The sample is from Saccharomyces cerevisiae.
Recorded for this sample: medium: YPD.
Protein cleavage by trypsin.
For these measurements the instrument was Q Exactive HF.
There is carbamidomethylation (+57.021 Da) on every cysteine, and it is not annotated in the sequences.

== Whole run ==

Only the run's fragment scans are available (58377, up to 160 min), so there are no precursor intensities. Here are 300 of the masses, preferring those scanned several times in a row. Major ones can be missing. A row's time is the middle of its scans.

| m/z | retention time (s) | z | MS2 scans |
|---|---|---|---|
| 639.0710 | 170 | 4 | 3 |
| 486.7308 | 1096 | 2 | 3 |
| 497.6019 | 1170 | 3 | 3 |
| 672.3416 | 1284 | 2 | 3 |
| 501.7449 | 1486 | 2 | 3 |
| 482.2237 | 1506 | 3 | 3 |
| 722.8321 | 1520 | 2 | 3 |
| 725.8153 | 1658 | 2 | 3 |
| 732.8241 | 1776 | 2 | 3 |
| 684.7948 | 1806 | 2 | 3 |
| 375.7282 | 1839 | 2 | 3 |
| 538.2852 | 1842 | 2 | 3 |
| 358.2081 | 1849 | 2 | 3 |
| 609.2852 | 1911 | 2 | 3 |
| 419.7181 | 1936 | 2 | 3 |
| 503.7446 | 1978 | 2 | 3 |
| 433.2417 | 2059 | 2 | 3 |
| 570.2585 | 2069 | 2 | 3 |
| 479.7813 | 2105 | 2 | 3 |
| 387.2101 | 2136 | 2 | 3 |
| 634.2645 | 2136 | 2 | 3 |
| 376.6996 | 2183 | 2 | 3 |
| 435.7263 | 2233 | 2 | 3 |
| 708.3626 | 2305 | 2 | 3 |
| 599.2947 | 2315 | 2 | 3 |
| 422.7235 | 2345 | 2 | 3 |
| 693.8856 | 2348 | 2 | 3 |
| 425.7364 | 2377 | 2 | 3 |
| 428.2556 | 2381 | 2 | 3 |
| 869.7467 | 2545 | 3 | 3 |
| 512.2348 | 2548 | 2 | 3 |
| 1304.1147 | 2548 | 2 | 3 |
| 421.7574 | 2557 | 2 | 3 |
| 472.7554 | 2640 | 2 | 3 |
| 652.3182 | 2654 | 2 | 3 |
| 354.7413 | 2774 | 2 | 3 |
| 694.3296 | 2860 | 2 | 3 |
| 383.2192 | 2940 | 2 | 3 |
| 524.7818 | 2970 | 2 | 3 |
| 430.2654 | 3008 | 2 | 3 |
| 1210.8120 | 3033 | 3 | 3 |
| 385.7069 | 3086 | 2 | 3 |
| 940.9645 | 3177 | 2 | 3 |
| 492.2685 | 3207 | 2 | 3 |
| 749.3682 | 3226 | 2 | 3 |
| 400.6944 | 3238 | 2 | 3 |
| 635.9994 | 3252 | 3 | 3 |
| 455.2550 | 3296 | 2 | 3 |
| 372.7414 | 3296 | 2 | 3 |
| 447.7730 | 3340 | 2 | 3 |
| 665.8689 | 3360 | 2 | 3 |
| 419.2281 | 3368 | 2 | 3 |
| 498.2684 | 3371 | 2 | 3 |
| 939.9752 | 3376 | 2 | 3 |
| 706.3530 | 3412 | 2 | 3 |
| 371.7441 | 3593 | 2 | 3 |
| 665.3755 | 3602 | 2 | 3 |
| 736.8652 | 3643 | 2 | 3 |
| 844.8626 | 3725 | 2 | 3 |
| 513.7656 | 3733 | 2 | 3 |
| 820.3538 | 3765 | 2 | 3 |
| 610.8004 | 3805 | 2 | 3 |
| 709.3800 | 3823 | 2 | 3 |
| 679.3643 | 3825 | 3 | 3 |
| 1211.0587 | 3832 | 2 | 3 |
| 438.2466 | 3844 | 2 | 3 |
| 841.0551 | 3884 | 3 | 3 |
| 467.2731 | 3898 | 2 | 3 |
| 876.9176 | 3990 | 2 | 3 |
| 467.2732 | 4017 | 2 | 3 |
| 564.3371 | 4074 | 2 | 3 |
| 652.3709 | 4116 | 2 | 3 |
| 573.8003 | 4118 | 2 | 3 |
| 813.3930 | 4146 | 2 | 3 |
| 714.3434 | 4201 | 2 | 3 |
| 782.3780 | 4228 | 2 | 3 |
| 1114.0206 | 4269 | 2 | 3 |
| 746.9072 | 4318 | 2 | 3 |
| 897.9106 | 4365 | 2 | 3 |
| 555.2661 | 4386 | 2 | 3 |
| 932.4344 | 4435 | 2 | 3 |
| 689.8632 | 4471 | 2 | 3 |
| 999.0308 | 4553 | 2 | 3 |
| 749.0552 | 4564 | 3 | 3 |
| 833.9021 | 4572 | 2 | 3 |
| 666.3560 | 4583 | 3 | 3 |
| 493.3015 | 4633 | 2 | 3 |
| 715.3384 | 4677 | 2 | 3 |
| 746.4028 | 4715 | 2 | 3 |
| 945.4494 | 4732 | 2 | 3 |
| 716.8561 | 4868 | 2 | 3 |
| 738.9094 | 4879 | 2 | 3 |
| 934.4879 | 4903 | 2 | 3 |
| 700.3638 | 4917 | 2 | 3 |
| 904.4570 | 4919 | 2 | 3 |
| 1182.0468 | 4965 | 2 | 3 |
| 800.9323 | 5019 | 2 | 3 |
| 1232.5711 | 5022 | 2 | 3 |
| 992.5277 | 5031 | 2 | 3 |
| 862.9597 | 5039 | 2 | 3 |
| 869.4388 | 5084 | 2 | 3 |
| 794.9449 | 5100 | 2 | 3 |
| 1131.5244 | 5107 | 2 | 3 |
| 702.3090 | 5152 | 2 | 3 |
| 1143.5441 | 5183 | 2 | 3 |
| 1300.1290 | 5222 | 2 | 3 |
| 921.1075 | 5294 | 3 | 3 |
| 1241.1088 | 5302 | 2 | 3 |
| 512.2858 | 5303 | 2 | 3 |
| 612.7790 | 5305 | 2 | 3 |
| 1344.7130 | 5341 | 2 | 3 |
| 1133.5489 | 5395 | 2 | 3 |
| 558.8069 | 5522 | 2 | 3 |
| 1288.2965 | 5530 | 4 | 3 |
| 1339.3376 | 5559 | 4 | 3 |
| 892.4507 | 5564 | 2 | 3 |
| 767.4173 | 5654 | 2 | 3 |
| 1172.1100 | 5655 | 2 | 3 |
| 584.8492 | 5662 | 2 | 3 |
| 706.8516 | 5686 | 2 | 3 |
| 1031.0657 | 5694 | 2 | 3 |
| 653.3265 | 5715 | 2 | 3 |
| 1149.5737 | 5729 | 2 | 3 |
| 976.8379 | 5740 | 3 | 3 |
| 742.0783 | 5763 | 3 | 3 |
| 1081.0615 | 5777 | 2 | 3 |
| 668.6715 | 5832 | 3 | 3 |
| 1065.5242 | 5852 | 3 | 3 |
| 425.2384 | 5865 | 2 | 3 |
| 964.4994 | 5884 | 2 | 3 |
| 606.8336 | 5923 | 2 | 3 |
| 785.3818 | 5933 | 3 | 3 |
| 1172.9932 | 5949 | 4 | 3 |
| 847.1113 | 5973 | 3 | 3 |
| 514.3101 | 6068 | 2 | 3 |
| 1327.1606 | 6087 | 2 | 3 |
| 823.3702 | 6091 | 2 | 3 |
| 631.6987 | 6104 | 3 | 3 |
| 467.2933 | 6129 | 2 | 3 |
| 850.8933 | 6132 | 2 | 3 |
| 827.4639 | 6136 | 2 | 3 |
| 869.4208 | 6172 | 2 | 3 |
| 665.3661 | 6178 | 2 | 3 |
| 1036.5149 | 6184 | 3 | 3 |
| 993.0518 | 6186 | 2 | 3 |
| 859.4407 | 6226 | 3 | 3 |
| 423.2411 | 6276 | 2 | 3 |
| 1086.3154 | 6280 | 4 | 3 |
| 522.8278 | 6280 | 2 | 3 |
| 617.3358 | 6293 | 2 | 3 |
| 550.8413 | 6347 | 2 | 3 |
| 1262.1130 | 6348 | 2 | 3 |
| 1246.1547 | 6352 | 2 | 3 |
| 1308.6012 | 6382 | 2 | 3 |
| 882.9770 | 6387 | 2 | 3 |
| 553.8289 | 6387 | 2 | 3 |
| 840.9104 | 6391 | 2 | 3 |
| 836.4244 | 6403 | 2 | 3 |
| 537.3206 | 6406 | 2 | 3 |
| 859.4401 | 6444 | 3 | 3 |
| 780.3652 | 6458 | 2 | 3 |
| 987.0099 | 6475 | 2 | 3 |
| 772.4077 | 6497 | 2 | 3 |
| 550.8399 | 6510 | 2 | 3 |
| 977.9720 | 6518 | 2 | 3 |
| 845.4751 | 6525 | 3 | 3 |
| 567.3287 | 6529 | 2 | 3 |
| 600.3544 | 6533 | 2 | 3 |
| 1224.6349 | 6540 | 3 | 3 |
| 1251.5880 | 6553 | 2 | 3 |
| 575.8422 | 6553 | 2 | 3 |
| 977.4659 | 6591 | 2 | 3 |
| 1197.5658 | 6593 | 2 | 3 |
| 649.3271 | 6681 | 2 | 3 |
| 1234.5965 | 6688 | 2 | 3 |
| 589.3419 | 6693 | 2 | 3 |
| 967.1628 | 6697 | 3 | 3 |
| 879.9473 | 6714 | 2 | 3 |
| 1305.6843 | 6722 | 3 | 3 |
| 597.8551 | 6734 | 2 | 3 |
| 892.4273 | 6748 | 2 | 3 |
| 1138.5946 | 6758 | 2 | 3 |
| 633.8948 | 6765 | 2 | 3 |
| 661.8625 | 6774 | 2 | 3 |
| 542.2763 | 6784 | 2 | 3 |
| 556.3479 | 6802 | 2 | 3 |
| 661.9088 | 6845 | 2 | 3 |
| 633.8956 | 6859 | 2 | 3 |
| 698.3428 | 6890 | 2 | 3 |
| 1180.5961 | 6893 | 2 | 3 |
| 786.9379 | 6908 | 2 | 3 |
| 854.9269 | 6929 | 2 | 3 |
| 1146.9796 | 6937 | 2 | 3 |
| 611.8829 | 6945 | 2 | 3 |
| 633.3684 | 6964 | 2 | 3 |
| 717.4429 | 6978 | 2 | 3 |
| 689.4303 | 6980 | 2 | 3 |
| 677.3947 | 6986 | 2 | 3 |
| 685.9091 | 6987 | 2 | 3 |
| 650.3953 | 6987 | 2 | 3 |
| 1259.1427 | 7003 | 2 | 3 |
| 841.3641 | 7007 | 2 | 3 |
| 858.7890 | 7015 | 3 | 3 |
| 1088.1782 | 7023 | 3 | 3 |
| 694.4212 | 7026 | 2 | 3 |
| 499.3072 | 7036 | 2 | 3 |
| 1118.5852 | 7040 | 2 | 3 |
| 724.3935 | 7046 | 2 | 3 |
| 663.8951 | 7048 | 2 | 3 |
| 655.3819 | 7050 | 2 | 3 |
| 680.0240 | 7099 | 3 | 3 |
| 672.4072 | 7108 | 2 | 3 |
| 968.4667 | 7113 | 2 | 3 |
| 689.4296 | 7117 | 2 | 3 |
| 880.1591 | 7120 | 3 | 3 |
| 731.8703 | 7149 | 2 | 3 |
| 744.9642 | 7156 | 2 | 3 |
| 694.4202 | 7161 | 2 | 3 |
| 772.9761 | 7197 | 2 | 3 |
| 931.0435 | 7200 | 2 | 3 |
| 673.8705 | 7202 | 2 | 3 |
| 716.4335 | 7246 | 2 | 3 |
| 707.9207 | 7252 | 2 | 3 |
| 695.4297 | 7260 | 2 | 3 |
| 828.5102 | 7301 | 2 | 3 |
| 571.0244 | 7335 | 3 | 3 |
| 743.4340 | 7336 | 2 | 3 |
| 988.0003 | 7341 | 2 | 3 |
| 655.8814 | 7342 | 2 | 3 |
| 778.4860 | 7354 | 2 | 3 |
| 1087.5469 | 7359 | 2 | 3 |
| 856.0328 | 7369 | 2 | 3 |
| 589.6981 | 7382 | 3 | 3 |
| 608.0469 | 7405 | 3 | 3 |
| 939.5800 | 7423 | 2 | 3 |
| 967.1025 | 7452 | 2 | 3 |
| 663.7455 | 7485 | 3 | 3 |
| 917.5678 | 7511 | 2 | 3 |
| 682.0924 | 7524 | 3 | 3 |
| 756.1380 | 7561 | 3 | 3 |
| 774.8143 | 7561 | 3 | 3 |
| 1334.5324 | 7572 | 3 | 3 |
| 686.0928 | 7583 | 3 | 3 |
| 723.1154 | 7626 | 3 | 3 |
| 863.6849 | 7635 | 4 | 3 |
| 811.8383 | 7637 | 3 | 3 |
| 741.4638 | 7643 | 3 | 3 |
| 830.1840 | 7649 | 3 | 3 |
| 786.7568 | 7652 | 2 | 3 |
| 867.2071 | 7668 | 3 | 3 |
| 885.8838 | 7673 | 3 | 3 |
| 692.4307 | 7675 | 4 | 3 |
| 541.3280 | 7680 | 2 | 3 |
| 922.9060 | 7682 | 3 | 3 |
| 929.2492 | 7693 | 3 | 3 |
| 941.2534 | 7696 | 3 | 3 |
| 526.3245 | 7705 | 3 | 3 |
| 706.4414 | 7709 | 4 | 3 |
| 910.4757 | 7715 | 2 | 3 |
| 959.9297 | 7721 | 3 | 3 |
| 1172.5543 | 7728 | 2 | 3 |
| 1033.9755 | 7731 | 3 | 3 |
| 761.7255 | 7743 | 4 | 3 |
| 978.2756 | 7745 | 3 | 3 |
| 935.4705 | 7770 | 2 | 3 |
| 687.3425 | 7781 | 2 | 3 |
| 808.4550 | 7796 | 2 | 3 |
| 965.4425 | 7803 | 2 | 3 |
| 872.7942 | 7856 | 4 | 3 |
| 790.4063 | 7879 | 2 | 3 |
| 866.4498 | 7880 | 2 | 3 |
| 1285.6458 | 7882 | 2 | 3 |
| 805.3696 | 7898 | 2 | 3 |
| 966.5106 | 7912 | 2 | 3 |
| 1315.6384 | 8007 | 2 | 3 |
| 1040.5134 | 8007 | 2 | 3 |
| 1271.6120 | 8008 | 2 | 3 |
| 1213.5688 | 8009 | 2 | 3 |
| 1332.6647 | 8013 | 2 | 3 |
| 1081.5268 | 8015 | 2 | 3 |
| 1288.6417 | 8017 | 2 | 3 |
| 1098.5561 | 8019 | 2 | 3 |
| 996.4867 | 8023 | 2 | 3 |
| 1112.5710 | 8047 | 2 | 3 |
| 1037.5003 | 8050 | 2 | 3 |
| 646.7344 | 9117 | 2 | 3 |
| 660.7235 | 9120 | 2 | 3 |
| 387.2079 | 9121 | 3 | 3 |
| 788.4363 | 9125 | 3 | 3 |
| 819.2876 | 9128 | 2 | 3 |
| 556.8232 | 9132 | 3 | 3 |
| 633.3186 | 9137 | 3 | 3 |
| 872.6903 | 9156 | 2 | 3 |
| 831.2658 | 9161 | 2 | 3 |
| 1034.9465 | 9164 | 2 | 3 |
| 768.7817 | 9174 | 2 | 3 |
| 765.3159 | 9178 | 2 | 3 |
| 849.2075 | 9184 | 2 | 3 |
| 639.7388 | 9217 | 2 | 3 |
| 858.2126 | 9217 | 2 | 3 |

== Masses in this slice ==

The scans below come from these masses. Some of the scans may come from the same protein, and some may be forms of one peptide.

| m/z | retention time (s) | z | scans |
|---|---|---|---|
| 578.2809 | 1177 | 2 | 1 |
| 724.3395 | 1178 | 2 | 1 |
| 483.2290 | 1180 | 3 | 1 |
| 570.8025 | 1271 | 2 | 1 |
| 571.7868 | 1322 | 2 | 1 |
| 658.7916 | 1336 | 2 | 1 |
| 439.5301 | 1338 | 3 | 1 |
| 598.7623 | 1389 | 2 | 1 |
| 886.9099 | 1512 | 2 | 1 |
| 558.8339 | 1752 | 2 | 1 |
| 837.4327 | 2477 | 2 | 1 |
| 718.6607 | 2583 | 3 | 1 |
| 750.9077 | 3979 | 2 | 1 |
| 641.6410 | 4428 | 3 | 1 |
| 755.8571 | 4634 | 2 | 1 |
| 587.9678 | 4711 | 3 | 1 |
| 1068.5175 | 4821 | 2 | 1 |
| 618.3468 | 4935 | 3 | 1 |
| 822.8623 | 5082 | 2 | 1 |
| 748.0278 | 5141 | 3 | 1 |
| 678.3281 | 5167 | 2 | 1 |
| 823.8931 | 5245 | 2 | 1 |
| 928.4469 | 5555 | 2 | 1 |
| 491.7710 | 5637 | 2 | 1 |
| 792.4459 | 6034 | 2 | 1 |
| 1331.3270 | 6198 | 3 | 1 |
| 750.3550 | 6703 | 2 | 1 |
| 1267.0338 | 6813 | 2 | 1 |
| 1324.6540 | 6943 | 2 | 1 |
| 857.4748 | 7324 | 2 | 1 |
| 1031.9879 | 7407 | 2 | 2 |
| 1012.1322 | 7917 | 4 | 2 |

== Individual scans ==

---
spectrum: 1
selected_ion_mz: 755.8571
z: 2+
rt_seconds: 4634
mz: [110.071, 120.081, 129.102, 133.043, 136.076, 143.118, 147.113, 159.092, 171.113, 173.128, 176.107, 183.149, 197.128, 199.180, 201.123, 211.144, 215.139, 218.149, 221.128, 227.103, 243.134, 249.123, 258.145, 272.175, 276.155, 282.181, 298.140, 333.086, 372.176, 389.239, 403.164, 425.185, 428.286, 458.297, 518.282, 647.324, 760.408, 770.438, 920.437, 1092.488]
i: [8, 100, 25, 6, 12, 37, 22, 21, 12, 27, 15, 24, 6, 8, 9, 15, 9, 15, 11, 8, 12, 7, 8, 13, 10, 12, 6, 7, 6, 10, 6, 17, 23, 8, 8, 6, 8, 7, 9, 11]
Assignment: GIFTGDCLEELEK
Confidence: 0.99
Other possibilities: none
From: Ribose-phosphate pyrophosphokinase 1 (PRS1, P32895)
Peak annotations: 120.081 F immonium, 129.102 y1-H2O, 133.043 C(cam) immonium, 143.118 a2, 147.113 y1, 171.113 b2, 215.139 LE-CO internal, 221.128 FT-CO internal, 243.134 LE internal, 249.123 FT internal, 258.145 y2-H2O, 276.155 y2, 333.086 GDC internal, 372.176 LEE internal, 389.239 y3, 403.164 CLE internal, 518.282 y4, 647.324 y5, 760.408 y6, 920.437 y7, 1092.488 y9

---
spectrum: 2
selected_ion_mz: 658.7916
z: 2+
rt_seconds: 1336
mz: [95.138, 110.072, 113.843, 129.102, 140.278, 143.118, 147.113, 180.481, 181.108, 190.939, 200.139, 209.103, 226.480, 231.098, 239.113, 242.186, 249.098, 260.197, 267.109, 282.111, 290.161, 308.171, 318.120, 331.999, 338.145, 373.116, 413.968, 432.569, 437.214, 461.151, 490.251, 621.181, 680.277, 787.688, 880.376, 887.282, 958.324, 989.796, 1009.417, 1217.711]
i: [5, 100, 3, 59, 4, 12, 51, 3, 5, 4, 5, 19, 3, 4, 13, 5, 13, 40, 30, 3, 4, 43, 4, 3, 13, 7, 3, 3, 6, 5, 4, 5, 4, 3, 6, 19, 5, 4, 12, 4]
Assignment: VAHECTEDDLK
Confidence: 0.99
Other possibilities: none
From: Single-stranded nucleic acid-binding protein (SBP1, P10080)
Peak annotations: 110.072 H immonium, 129.102 y1-H2O, 143.118 a2, 147.113 y1, 181.108 AH-CO internal, 209.103 AH internal, 231.098 TE internal, 239.113 HE-CO internal, 242.186 y2-H2O, 249.098 HE-H2O internal, 260.197 y2, 267.109 HE internal, 290.161 b3-H2O, 308.171 b3, 338.145 AHE internal, 437.214 b4, 461.151 TEDD internal, 490.251 y4, 680.277 b6-H2O, 880.376 y7, 1009.417 y8

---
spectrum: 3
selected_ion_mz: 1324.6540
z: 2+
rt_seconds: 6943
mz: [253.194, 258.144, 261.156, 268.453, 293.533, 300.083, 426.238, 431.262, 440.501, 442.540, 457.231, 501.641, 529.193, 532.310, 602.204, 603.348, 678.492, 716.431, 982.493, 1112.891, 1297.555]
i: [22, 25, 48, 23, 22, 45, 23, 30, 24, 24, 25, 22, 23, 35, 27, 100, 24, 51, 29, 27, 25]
Assignment: DDSASSGIVDEVDLTEANILATGLNK via the M+1 peak
Confidence: 0.60
Other possibilities: none
From: Acyl-CoA desaturase 1 (OLE1, P21147), if the peptide is right
Peak annotations: 258.144 SGI internal, 261.156 y2, 300.083 b3-H2O, 431.262 y4, 457.231 IVDE internal, 532.310 y5, 602.204 b7-H2O, 603.348 y6, 716.431 y7

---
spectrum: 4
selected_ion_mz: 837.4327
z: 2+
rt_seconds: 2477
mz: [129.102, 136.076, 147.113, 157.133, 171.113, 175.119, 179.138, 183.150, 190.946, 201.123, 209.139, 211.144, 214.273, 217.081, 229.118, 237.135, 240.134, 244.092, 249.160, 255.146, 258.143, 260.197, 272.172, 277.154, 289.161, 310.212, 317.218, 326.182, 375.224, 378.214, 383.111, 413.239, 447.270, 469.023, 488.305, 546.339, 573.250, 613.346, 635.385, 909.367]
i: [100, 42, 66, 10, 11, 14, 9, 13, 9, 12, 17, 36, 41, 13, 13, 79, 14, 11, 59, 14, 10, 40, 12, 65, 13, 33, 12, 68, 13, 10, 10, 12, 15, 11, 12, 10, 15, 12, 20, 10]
Assignment: KEDAENEKLELDLK
Confidence: 0.90
Other possibilities: none
From: E3 ubiquitin-protein ligase BRE1 (BRE1, Q07457)
Peak annotations: 129.102 y1-H2O, 147.113 y1, 240.134 b2-H2O, 258.143 b2, 260.197 y2, 375.224 y3, 488.305 y4, 573.250 b5

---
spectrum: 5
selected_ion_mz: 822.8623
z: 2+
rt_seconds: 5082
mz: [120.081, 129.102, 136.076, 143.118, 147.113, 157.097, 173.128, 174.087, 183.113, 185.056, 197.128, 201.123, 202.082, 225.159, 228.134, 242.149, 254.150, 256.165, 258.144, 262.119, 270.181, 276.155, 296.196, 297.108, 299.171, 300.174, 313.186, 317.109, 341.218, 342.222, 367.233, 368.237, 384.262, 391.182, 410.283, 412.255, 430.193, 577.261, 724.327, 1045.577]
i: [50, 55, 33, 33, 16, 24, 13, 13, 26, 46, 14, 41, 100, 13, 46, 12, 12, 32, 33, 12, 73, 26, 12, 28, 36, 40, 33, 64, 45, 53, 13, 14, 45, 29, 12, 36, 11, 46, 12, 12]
Assignment: NSDLEFNTFWDEK
Confidence: 0.99
Other possibilities: none
From: Actin-like protein ARP9 (ARP9, Q05123)
Peak annotations: 120.081 F immonium, 129.102 y1-H2O, 147.113 y1, 174.087 a2, 185.056 b2-NH3, 202.082 b2, 258.144 y2-H2O, 276.155 y2, 317.109 b3, 391.182 y3, 430.193 b4, 577.261 y4, 724.327 y5

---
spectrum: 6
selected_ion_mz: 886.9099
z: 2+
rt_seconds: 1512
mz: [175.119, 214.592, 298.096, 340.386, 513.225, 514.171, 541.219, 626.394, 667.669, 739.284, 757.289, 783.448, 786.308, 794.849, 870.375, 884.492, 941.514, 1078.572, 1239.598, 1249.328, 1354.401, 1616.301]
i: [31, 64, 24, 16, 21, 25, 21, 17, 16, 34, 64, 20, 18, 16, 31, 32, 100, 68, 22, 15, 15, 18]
Assignment: VSCSTCHGTGTTVHIR
Confidence: 0.90
Other possibilities: none
From: DnaJ homolog 1, mitochondrial (MDJ1, P35191)
Peak annotations: 175.119 y1, 783.448 y7, 884.492 y8, 941.514 y9, 1078.572 y10

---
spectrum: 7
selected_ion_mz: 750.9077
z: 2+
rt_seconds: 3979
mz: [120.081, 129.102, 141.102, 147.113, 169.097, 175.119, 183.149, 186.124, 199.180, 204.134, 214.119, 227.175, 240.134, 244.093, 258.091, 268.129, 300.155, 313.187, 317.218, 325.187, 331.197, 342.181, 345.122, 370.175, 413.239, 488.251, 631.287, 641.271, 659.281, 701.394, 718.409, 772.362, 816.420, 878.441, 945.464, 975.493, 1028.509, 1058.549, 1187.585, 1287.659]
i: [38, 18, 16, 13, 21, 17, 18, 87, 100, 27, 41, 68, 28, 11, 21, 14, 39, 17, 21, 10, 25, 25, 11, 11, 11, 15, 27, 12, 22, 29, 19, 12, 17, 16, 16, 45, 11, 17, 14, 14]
Assignment: ILLDAPCSGTGVIGK
Confidence: 0.99
Other possibilities: none
From: 25S rRNA (cytosine(2870)-C(5))-methyltransferase (NOP2, P40991)
Peak annotations: 129.102 y1-H2O, 147.113 y1, 186.124 y2-H2O, 199.180 a2, 204.134 y2, 227.175 b2, 300.155 LDA internal, 317.218 y3, 345.122 PCS internal, 413.239 LLDA internal, 488.251 y10++, 718.409 y8, 878.441 y9, 975.493 y10, 1028.509 b10

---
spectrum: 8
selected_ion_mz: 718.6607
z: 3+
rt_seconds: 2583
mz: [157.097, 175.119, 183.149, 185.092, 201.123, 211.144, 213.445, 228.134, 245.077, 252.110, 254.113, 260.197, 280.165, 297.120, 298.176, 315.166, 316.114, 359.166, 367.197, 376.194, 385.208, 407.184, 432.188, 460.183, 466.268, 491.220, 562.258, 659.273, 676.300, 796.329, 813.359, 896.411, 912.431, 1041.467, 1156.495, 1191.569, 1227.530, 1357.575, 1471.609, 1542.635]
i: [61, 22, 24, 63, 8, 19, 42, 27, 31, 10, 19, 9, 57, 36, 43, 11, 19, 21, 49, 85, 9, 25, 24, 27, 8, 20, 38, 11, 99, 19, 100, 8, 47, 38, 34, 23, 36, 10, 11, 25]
Assignment: SPLSVQADEADEVHNADNSR
Confidence: 0.99
Other possibilities: none
From: Sterol esterase TGL1 (TGL1, P34163)
Peak annotations: 157.097 a2, 175.119 y1, 183.149 PL-CO internal, 185.092 b2, 201.123 LS internal, 211.144 PL internal, 228.134 VQ internal, 245.077 DE internal, 252.110 HN internal, 280.165 b3-H2O, 298.176 b3, 315.166 SVQ internal, 316.114 ADE internal, 359.166 y3-NH3, 367.197 b4-H2O, 376.194 y3, 385.208 b4, 407.184 y7++, 466.268 b5-H2O, 491.220 y4, 562.258 y5, 659.273 y6-NH3, 676.300 y6, 796.329 y7-NH3, 813.359 y7, 912.431 y8, 1041.467 y9, 1156.495 y10, 1227.530 y11, 1471.609 y13, 1542.635 y14

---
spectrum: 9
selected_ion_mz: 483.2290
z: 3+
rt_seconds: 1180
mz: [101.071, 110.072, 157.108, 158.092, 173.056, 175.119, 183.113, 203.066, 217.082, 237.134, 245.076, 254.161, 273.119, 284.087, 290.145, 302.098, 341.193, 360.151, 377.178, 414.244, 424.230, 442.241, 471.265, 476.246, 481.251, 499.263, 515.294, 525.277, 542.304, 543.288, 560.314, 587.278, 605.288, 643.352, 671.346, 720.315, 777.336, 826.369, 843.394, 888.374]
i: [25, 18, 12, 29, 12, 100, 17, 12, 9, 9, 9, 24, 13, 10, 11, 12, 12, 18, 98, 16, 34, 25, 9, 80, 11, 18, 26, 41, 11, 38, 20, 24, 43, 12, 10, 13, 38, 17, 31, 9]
Assignment: RPSTTQGDEVSDR
Confidence: 0.99
Other possibilities: none
From: 25S rRNA (cytosine(2870)-C(5))-methyltransferase (NOP2, P40991)
Peak annotations: 101.071 Q immonium, 157.108 y1-H2O, 158.092 y1-NH3, 173.056 GD internal, 175.119 y1, 203.066 SD internal, 217.082 DE-CO internal, 237.134 b2-NH3, 245.076 DE internal, 254.161 b2, 273.119 y2-NH3, 284.087 GDE-H2O internal, 290.145 y2, 302.098 GDE internal, 341.193 b3, 360.151 y3-NH3, 377.178 y3, 414.244 a4, 424.230 b4-H2O, 442.241 b4, 476.246 y4, 515.294 a5, 525.277 b5-H2O, 543.288 b5, 587.278 y5-H2O, 605.288 y5, 643.352 a6, 671.346 b6, 720.315 y6, 777.336 y7, 826.369 b8-NH3, 843.394 b8, 888.374 y8-NH3

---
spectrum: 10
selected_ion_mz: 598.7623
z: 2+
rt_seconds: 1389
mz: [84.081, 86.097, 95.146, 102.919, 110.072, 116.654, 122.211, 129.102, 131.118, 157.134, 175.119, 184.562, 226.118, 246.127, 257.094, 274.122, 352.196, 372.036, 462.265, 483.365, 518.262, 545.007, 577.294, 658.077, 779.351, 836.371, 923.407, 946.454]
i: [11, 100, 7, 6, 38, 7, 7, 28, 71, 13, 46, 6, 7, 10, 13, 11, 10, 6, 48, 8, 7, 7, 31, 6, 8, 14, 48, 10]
Assignment: LCSGSDDSTVR
Confidence: 0.99
Other possibilities: none
From: Cytosolic iron-sulfur protein assembly protein 1 (CIA1, Q05583)
Peak annotations: 86.097 L/I immonium, 175.119 y1, 246.127 a2, 274.122 b2, 462.265 y4, 577.294 y5, 779.351 y7, 836.371 y8, 923.407 y9

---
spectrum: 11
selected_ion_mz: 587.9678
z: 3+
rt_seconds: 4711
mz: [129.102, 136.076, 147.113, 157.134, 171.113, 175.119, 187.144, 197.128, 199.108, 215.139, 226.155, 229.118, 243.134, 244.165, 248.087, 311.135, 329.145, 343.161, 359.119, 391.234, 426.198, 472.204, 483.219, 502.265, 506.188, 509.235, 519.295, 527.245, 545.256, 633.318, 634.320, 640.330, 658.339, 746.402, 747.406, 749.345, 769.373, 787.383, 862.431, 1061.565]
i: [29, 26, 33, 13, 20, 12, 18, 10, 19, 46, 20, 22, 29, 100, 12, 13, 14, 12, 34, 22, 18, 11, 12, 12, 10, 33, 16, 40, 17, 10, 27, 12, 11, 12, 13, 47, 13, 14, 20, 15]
Assignment: PTSGTTIELIDDQFPK
Confidence: 0.99
Other possibilities: none
From: Acyl-CoA desaturase 1 (OLE1, P21147)
Peak annotations: 129.102 y1-H2O, 147.113 y1, 171.113 a2, 187.144 TI-CO internal, 197.128 TI-H2O internal, 199.108 b2, 215.139 TI internal, 226.155 y2-H2O, 229.118 ID internal, 243.134 IE internal, 244.165 y2, 343.161 b4, 359.119 DDQ internal, 391.234 y3, 426.198 b5-H2O, 472.204 IDDQ internal, 502.265 y4-NH3, 506.188 DDQF internal, 519.295 y4, 527.245 b6-H2O, 545.256 b6, 634.320 y5, 640.330 b7-H2O, 658.339 b7, 749.345 y6, 769.373 b8-H2O, 787.383 b8, 862.431 y7

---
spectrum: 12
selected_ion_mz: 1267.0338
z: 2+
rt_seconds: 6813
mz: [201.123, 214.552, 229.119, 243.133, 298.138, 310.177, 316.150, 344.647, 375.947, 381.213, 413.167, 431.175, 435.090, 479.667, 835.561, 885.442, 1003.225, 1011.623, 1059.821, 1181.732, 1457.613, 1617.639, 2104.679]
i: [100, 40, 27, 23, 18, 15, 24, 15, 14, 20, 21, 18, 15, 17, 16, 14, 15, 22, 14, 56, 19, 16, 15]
Assignment: DLSDLEELEDDEDEDFLEAYK via the M+1 peak
Confidence: 0.90
Other possibilities: none
From: Phosducin-like protein 2 (PLP2, Q12017)
Peak annotations: 201.123 a2, 229.119 b2, 243.133 LE internal, 298.138 b3-H2O, 310.177 y2, 316.150 b3, 381.213 y3, 413.167 b4-H2O, 431.175 b4, 885.442 y7, 1617.639 y13

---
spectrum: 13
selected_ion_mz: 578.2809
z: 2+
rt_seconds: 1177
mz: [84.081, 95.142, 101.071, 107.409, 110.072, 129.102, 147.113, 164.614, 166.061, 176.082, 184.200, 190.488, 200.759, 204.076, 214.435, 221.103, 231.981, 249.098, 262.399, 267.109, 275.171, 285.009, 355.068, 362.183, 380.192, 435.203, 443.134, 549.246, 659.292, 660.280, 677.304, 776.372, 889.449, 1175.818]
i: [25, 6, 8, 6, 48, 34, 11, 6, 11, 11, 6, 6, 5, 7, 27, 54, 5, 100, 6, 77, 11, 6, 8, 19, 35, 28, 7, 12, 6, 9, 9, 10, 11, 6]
Assignment: EHLVQNCGAK
Confidence: 0.99
Other possibilities: none
From: Ribose-phosphate pyrophosphokinase 1 (PRS1, P32895)
Peak annotations: 84.081 K-NH3 immonium, 101.071 Q immonium, 110.072 H immonium, 129.102 y1-H2O, 147.113 y1, 249.098 b2-H2O, 267.109 b2, 275.171 y3, 362.183 b3-H2O, 380.192 b3, 435.203 y4, 549.246 y5, 660.280 y6-NH3, 677.304 y6, 776.372 y7, 889.449 y8

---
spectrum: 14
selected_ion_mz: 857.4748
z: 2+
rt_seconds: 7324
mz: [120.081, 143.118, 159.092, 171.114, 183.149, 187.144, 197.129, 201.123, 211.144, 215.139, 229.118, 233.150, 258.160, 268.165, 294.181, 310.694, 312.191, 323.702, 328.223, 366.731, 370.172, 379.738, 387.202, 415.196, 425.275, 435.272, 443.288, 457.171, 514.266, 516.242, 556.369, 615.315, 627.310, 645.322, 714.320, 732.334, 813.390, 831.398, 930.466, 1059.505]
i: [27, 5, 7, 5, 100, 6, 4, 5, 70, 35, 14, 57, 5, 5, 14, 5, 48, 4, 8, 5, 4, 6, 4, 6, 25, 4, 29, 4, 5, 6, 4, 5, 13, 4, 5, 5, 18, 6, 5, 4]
Assignment: VASSQATWVEVLPLTL
Confidence: 0.99
Other possibilities: none
From: Phenylalanine--tRNA ligase beta subunit (FRS1, P15624)
Peak annotations: 143.118 a2, 159.092 W immonium, 171.114 b2, 215.139 y2-H2O, 233.150 y2, 294.181 PLT-H2O internal, 312.191 PLT internal, 328.223 y3-H2O, 387.202 TWV internal, 415.196 WVE internal, 425.275 y4-H2O, 443.288 y4, 514.266 WVEV internal, 516.242 TWVE internal, 556.369 y5, 627.310 b7-H2O, 645.322 b7, 813.390 b8-H2O, 831.398 b8, 930.466 b9, 1059.505 b10

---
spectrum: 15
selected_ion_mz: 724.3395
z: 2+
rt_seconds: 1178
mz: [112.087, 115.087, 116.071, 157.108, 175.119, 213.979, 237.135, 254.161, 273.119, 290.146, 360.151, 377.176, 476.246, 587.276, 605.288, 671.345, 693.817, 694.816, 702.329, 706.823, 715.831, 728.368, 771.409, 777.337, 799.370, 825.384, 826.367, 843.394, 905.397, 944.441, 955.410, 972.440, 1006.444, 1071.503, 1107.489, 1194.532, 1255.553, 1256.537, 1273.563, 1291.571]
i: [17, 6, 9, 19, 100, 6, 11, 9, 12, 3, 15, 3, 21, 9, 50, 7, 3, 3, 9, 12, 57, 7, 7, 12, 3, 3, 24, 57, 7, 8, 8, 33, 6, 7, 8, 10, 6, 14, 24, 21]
Same neutral mass as scan 9, in a different charge state and at about the same time. Shared peaks include that scan's b6, b8, y1, y2, y3, y4, y5 and y7.
Assignment: RPSTTQGDEVSDR
Confidence: 0.99
Other possibilities: none
From: 25S rRNA (cytosine(2870)-C(5))-methyltransferase (NOP2, P40991)
Peak annotations: 112.087 R-NH3 immonium, 157.108 y1-H2O, 175.119 y1, 237.135 b2-NH3, 254.161 b2, 273.119 y2-NH3, 290.146 y2, 360.151 y3-NH3, 377.176 y3, 476.246 y4, 587.276 y5-H2O, 605.288 y5, 671.345 b6, 715.831 prec-NH3++, 728.368 b7, 777.337 y7, 825.384 b8-H2O, 826.367 b8-NH3, 843.394 b8, 905.397 y8, 944.441 a9, 955.410 b9-NH3, 972.440 b9, 1006.444 y9, 1071.503 b10, 1107.489 y10, 1194.532 y11, 1255.553 b12-H2O, 1256.537 b12-NH3, 1273.563 b12, 1291.571 y12

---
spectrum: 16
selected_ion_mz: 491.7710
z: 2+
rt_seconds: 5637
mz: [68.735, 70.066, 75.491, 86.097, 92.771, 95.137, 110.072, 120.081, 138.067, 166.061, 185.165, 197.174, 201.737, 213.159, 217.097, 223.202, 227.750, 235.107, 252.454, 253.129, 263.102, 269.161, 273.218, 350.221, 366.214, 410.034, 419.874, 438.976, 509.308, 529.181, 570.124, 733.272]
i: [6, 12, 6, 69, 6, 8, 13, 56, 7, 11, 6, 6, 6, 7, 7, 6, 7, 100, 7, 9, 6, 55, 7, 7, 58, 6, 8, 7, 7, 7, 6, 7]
Assignment: unassigned

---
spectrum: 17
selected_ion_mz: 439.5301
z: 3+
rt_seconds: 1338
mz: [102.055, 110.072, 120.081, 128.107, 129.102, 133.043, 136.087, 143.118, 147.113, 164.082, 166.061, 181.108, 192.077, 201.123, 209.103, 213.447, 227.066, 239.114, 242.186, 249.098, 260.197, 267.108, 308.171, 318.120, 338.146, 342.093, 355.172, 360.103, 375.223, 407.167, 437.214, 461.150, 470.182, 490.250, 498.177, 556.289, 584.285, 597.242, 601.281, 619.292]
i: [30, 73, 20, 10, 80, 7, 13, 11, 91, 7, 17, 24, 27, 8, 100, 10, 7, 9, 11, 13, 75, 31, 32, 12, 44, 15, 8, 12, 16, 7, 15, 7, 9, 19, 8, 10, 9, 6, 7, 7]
The same neutral mass as scan 2, at another charge and at about the same time. The peaks in common include scan 2's b3, b4, y1, y2 and y4.
Assignment: VAHECTEDDLK
Confidence: 0.99
Other possibilities: none
From: Single-stranded nucleic acid-binding protein (SBP1, P10080)
Peak annotations: 102.055 E immonium, 110.072 H immonium, 129.102 y1-H2O, 133.043 C(cam) immonium, 143.118 a2, 147.113 y1, 242.186 y2-H2O, 260.197 y2, 308.171 b3, 338.146 AHE internal, 342.093 EDD-H2O internal, 360.103 EDD internal, 375.223 y3, 437.214 b4, 461.150 TEDD internal, 490.250 y4, 498.177 AHEC internal, 597.242 b5, 601.281 y5-H2O, 619.292 y5

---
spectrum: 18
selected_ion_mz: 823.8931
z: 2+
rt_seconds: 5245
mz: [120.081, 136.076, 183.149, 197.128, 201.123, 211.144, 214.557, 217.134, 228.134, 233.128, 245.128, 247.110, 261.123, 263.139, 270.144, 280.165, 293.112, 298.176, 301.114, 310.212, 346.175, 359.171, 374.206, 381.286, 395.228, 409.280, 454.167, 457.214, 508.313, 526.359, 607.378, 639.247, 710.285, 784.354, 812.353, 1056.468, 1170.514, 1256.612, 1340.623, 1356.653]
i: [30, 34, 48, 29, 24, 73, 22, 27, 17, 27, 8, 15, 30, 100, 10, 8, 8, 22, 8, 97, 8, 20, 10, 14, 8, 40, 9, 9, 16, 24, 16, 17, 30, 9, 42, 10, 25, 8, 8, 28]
Assignment: ANDRPEEPFNLTPF
Confidence: 0.90
Other possibilities: none
From: Oxysterol-binding protein homolog 2 (OSH2, Q12451)
Peak annotations: 120.081 F immonium, 245.128 y2-H2O, 263.139 y2, 301.114 b3, 346.175 y3-H2O, 359.171 PFN internal, 457.214 b4, 784.354 a7, 812.353 b7, 1056.468 b9, 1170.514 b10

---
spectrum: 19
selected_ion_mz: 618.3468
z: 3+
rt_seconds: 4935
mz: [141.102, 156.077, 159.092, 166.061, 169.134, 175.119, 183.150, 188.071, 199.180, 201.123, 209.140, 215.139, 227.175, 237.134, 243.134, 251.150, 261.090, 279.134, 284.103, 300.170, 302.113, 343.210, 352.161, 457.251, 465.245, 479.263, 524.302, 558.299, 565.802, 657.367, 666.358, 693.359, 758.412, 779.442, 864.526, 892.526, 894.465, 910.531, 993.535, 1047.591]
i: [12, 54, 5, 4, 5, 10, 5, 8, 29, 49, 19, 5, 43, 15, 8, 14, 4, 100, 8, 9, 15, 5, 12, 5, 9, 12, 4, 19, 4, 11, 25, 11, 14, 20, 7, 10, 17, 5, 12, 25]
Assignment: DILHVDIPVTRPDILH
Confidence: 0.75
Other possibilities: none
From: Phenylalanine--tRNA ligase beta subunit (FRS1, P15624), if the peptide is right
Peak annotations: 156.077 y1, 201.123 a2, 251.150 y2-H2O, 352.161 HVD internal, 465.245 LHVD internal, 479.263 b4, 524.302 y9++, 666.358 PVTRPD internal, 693.359 b6, 1047.591 y9

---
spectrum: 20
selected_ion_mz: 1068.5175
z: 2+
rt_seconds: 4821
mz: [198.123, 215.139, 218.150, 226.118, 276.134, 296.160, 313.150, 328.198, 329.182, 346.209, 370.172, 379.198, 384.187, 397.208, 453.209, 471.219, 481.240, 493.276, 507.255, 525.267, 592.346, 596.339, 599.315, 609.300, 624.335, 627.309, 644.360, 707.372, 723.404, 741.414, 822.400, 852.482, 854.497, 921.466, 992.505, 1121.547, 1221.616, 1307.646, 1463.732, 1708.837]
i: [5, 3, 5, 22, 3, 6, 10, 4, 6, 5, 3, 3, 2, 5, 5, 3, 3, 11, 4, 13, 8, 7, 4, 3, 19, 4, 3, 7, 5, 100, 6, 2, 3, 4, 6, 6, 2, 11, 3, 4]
Assignment: no confident match

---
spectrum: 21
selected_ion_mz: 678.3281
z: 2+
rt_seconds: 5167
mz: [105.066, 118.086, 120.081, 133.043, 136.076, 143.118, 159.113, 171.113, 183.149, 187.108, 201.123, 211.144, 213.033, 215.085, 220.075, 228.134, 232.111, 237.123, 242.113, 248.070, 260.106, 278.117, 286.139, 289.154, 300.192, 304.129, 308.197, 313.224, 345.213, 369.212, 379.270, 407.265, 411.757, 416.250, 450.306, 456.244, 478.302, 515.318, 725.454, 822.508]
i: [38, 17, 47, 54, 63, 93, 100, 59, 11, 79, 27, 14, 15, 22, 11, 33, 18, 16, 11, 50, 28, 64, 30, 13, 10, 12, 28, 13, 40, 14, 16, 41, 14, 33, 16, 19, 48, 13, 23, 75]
Assignment: unassigned

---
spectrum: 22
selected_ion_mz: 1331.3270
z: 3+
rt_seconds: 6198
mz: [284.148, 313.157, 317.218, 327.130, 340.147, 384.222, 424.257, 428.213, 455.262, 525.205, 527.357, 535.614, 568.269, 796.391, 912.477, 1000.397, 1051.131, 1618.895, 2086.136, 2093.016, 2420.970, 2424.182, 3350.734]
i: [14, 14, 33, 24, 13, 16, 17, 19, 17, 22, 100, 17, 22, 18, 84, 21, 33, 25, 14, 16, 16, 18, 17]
Assignment: no confident match

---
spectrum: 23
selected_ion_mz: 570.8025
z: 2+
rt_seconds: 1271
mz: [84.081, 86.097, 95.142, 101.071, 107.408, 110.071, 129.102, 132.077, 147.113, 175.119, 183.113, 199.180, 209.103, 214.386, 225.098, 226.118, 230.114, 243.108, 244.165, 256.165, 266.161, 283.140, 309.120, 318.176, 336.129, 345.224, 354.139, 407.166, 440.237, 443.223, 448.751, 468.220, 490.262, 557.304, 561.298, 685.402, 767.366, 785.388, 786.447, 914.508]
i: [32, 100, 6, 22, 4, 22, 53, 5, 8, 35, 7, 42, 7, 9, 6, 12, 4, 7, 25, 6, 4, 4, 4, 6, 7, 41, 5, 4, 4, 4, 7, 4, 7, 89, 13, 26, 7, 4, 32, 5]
Assignment: LLESHATAGNK
Confidence: 0.75
Other possibilities: none
From: Oxysterol-binding protein homolog 2 (OSH2, Q12451), if the peptide is right
Peak annotations: 84.081 K-NH3 immonium, 86.097 L/I immonium, 110.071 H immonium, 129.102 y1-H2O, 147.113 y1, 199.180 a2, 230.114 TAG internal, 243.108 AGN internal, 318.176 y3, 336.129 ESH-H2O internal, 354.139 ESH internal, 490.262 y5, 561.298 y6, 785.388 y8

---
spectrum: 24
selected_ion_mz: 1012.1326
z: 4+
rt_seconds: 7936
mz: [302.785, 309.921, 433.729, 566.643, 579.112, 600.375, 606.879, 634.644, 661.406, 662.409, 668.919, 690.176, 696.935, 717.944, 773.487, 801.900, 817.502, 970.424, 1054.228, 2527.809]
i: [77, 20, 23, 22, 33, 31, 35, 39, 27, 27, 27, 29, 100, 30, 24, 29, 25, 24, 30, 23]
Assignment: none found

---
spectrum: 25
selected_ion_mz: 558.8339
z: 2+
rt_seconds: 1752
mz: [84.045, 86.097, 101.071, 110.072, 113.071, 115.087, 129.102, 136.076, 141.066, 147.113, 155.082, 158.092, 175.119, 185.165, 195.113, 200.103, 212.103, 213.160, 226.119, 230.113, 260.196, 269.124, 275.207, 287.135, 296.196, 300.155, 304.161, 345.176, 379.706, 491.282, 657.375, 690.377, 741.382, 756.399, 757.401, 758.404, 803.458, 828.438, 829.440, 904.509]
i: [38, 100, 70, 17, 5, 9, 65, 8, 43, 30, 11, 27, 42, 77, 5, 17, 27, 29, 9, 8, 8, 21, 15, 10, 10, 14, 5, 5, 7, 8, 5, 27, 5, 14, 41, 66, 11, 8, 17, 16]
Assignment: LVTLAQTDKK
Confidence: 0.99
Other possibilities: none
From: Ribosome assembly factor MRT4 (MRT4, P33201)
Peak annotations: 84.045 Q-NH3 immonium, 86.097 L/I immonium, 101.071 Q immonium, 129.102 y1-H2O, 147.113 y1, 185.165 a2, 213.160 b2, 275.207 y2, 296.196 b3-H2O, 345.176 TDK internal, 491.282 y4, 690.377 y6, 803.458 y7, 904.509 y8

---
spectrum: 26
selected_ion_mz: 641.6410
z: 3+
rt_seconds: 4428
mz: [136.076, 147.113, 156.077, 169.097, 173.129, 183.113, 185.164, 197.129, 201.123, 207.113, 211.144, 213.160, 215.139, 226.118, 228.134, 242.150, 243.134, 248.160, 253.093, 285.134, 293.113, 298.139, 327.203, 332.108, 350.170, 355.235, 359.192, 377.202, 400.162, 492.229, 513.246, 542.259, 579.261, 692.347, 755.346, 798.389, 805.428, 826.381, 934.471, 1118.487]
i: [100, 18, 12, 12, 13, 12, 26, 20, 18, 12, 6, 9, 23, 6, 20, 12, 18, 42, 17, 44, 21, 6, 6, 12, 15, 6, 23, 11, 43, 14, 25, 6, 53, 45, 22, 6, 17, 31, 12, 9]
Assignment: FHDLQNAYEILSDETK
Confidence: 0.99
Other possibilities: none
From: DnaJ homolog 1, mitochondrial (MDJ1, P35191)
Peak annotations: 136.076 Y immonium, 147.113 y1, 173.129 LS-CO internal, 183.113 LS-H2O internal, 201.123 LS internal, 215.139 EI-CO internal, 242.150 LQ internal, 243.134 EI internal, 248.160 y2, 253.093 HD internal, 285.134 b2, 293.113 YE internal, 332.108 SDE internal, 359.192 y3-H2O, 377.202 y3, 400.162 b3, 492.229 y4, 513.246 b4, 579.261 y5, 692.347 y6, 755.346 b6, 798.389 a7, 805.428 y7, 826.381 b7, 934.471 y8, 1118.487 b9

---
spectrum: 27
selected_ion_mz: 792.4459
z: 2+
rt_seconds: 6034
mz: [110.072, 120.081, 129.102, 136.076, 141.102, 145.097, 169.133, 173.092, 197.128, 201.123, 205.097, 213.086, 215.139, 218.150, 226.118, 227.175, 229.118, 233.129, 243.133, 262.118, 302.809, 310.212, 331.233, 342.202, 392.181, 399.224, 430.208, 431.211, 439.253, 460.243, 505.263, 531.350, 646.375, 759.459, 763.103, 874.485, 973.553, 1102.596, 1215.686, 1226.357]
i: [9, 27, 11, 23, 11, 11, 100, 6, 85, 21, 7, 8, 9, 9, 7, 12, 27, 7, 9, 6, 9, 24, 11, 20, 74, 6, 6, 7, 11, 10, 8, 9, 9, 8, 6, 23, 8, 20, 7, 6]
Assignment: TAPVIEVDIDSLLAK
Confidence: 0.99
Other possibilities: none
From: Ribosome biogenesis protein RLP7 (RLP7, P40693)
Peak annotations: 129.102 y1-H2O, 145.097 a2, 173.092 b2, 201.123 y2-NH3, 218.150 y2, 310.212 PVI internal, 331.233 y3, 342.202 VIE internal, 439.253 PVIE internal, 531.350 y5, 646.375 y6, 759.459 y7, 874.485 y8, 973.553 y9, 1102.596 y10, 1215.686 y11

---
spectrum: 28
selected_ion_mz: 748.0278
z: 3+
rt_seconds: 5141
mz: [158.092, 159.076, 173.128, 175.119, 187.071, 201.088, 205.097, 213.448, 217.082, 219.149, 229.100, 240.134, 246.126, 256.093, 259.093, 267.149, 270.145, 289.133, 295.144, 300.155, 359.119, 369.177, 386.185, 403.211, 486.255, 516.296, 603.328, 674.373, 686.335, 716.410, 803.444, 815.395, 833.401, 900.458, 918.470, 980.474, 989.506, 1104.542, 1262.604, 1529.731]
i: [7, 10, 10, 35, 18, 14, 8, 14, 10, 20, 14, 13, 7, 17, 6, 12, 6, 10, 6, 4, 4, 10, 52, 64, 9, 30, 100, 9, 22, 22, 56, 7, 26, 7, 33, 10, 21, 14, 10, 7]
Assignment: KEEVAEFFGTDADSISLPMR
Confidence: 0.99
Other possibilities: none
From: Single-stranded nucleic acid-binding protein (SBP1, P10080)
Peak annotations: 158.092 y1-NH3, 159.076 GT internal, 175.119 y1, 187.071 DA internal, 201.088 AE internal, 205.097 FG internal, 217.082 TD internal, 229.100 PM internal, 240.134 b2-H2O, 259.093 EE internal, 267.149 FF-CO internal, 270.145 b5-H2O++, 289.133 y2-NH3, 295.144 FF internal, 300.155 EVA internal, 369.177 b3-H2O, 386.185 y3-NH3, 403.211 y3, 486.255 b4, 516.296 y4, 603.328 y5, 686.335 b6, 716.410 y6, 803.444 y7, 815.395 b7-H2O, 833.401 b7, 900.458 y8-H2O, 918.470 y8, 980.474 b8, 989.506 y9, 1104.542 y10, 1262.604 y12

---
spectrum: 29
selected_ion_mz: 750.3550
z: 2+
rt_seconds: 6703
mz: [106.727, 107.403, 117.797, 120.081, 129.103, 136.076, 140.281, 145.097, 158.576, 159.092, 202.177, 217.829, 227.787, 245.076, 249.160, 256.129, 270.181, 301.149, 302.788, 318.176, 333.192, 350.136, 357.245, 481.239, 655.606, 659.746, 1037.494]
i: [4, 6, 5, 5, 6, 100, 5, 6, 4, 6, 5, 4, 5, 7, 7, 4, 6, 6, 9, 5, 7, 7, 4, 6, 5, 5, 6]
Assignment: DAYIDEIAEFWK
Confidence: 0.60
Other possibilities: none
From: Vacuolar protein sorting-associated protein 75 (VPS75, P53853), if the peptide is right
Peak annotations: 120.081 F immonium, 129.103 y1-H2O, 136.076 Y immonium, 159.092 W immonium, 245.076 DE internal, 333.192 y2, 350.136 b3, 1037.494 y8

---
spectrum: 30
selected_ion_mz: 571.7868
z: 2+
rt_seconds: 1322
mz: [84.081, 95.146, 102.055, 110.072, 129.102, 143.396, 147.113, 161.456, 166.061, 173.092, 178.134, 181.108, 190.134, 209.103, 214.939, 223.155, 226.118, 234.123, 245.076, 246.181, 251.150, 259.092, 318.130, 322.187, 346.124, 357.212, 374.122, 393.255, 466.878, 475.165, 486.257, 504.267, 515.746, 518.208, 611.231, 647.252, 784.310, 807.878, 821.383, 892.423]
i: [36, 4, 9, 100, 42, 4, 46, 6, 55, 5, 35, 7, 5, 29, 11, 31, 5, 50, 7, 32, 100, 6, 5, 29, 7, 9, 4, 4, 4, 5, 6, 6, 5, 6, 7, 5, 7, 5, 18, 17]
Assignment: LHATTDEEVK
Confidence: 0.99
Other possibilities: none
From: mRNA export factor GLE2 (GLE2, P40066)
Peak annotations: 84.081 K-NH3 immonium, 102.055 E immonium, 110.072 H immonium, 129.102 y1-H2O, 147.113 y1, 173.092 AT internal, 181.108 HA-CO internal, 209.103 HA internal, 223.155 a2, 245.076 DE internal, 246.181 y2, 251.150 b2, 259.092 EE internal, 318.130 TTD internal, 322.187 b3, 346.124 TDE internal, 357.212 y3-H2O, 374.122 DEE internal, 475.165 TDEE internal, 486.257 y4-H2O, 504.267 y4, 821.383 y7, 892.423 y8

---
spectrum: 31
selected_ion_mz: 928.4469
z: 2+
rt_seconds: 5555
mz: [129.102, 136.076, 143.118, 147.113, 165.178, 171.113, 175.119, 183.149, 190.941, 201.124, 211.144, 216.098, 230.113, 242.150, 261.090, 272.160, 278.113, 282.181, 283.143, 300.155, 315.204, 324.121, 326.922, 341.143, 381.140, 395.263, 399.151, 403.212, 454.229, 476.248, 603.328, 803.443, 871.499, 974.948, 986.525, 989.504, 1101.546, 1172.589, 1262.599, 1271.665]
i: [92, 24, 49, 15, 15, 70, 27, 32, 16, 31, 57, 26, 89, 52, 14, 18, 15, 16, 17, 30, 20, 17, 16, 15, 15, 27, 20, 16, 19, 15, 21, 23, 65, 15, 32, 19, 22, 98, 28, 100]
Against scan 28, the neutral mass is about 386.18 Da lighter. The peaks in common include scan 28's y1, y3, y5, y7, y9 and y12. Moved by the same mass: that scan's b6 to 300.155 (b3 here).
Assignment: VAEFFGTDADSISLPMR
Confidence: 0.99
Other possibilities: none
From: Single-stranded nucleic acid-binding protein (SBP1, P10080)
Peak annotations: 143.118 a2, 171.113 b2, 175.119 y1, 272.160 a3, 300.155 b3, 403.212 y3, 603.328 y5, 803.443 y7, 989.504 y9, 1262.599 y12

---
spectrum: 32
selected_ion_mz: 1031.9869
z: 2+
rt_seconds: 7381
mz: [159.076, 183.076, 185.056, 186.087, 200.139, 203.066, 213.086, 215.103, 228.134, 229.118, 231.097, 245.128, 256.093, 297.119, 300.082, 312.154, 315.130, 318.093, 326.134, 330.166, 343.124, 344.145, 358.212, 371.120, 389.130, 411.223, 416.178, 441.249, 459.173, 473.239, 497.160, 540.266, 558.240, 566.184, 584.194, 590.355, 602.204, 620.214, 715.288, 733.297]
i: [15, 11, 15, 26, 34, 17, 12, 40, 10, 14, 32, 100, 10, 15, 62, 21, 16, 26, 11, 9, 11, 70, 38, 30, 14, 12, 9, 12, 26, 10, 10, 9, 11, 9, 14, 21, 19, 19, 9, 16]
Assignment: DDSASSGIVDEVDLTEANIL
Confidence: 0.60
Other possibilities: none
From: Acyl-CoA desaturase 1 (OLE1, P21147), if the peptide is right
Peak annotations: 203.066 a2, 297.119 EAN-H2O internal, 300.082 b3-H2O, 312.154 DLT-H2O internal, 315.130 EAN internal, 318.093 b3, 326.134 VDE-H2O internal, 330.166 DLT internal, 344.145 VDE internal, 371.120 b4-H2O, 389.130 b4, 416.178 TEAN internal, 459.173 DEVD internal, 602.204 b7-H2O, 620.214 b7, 715.288 b8-H2O, 733.297 b8

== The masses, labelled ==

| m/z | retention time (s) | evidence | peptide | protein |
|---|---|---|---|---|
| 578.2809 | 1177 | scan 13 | EHLVQNCGAK | PRS1 |
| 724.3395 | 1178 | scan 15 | RPSTTQGDEVSDR | NOP2 |
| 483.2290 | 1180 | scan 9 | RPSTTQGDEVSDR | NOP2 |
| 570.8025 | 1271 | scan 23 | LLESHATAGNK (uncertain) | OSH2, if the peptide is right |
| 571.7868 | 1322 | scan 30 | LHATTDEEVK | GLE2 |
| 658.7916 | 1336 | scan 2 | VAHECTEDDLK | SBP1 |
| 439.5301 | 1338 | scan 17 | VAHECTEDDLK | SBP1 |
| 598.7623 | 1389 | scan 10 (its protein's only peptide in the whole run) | LCSGSDDSTVR | CIA1 (rests on one peptide) |
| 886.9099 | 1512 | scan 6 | VSCSTCHGTGTTVHIR | MDJ1 |
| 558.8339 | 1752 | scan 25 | LVTLAQTDKK | MRT4 |
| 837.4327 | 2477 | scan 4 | KEDAENEKLELDLK | BRE1 |
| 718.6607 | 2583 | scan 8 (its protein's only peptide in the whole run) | SPLSVQADEADEVHNADNSR | TGL1 (rests on one peptide) |
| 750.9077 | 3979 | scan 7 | ILLDAPCSGTGVIGK | NOP2 |
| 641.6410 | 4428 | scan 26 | FHDLQNAYEILSDETK | MDJ1 |
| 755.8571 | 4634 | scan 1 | GIFTGDCLEELEK | PRS1 |
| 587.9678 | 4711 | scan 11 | PTSGTTIELIDDQFPK | OLE1 |
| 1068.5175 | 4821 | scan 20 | unknown | - |
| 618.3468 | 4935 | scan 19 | DILHVDIPVTRPDILH (uncertain) | FRS1, if the peptide is right |
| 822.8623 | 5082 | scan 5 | NSDLEFNTFWDEK | ARP9 |
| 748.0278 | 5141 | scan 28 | KEEVAEFFGTDADSISLPMR | SBP1 |
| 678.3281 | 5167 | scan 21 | unknown | - |
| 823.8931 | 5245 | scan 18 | ANDRPEEPFNLTPF | OSH2 |
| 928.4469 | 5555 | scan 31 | VAEFFGTDADSISLPMR | SBP1 |
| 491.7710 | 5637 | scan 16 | unknown | - |
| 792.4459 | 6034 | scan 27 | TAPVIEVDIDSLLAK | RLP7 |
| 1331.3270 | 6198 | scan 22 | unknown | - |
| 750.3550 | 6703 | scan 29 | DAYIDEIAEFWK (uncertain) | VPS75, if the peptide is right |
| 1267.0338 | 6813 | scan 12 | DLSDLEELEDDEDEDFLEAYK via the M+1 peak | PLP2 |
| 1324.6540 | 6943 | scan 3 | DDSASSGIVDEVDLTEANILATGLNK via the M+1 peak (uncertain) | OLE1, if the peptide is right |
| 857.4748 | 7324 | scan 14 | VASSQATWVEVLPLTL | FRS1 |
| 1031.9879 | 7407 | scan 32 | DDSASSGIVDEVDLTEANIL (uncertain) | OLE1, if the peptide is right |
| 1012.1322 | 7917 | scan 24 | unknown | - |

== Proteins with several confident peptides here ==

- Scans 1 and 13: 2 peptides of Ribose-phosphate pyrophosphokinase 1 (PRS1, P32895). These scans cover residues 339-348 and 357-369 of its 427 residues.
- Scans 2, 17, 28 and 31: 3 peptides of Single-stranded nucleic acid-binding protein (SBP1, P10080). These scans cover residues 44-54 and 199-218 of its 294 residues.
- Scans 6 and 26: 2 peptides of DnaJ homolog 1, mitochondrial (MDJ1, P35191). These scans cover residues 102-117 and 245-260 of its 511 residues.
- Scans 7, 9 and 15: 2 peptides of 25S rRNA (cytosine(2870)-C(5))-methyltransferase (NOP2, P40991). These scans cover residues 36-48 and 418-432 of its 618 residues.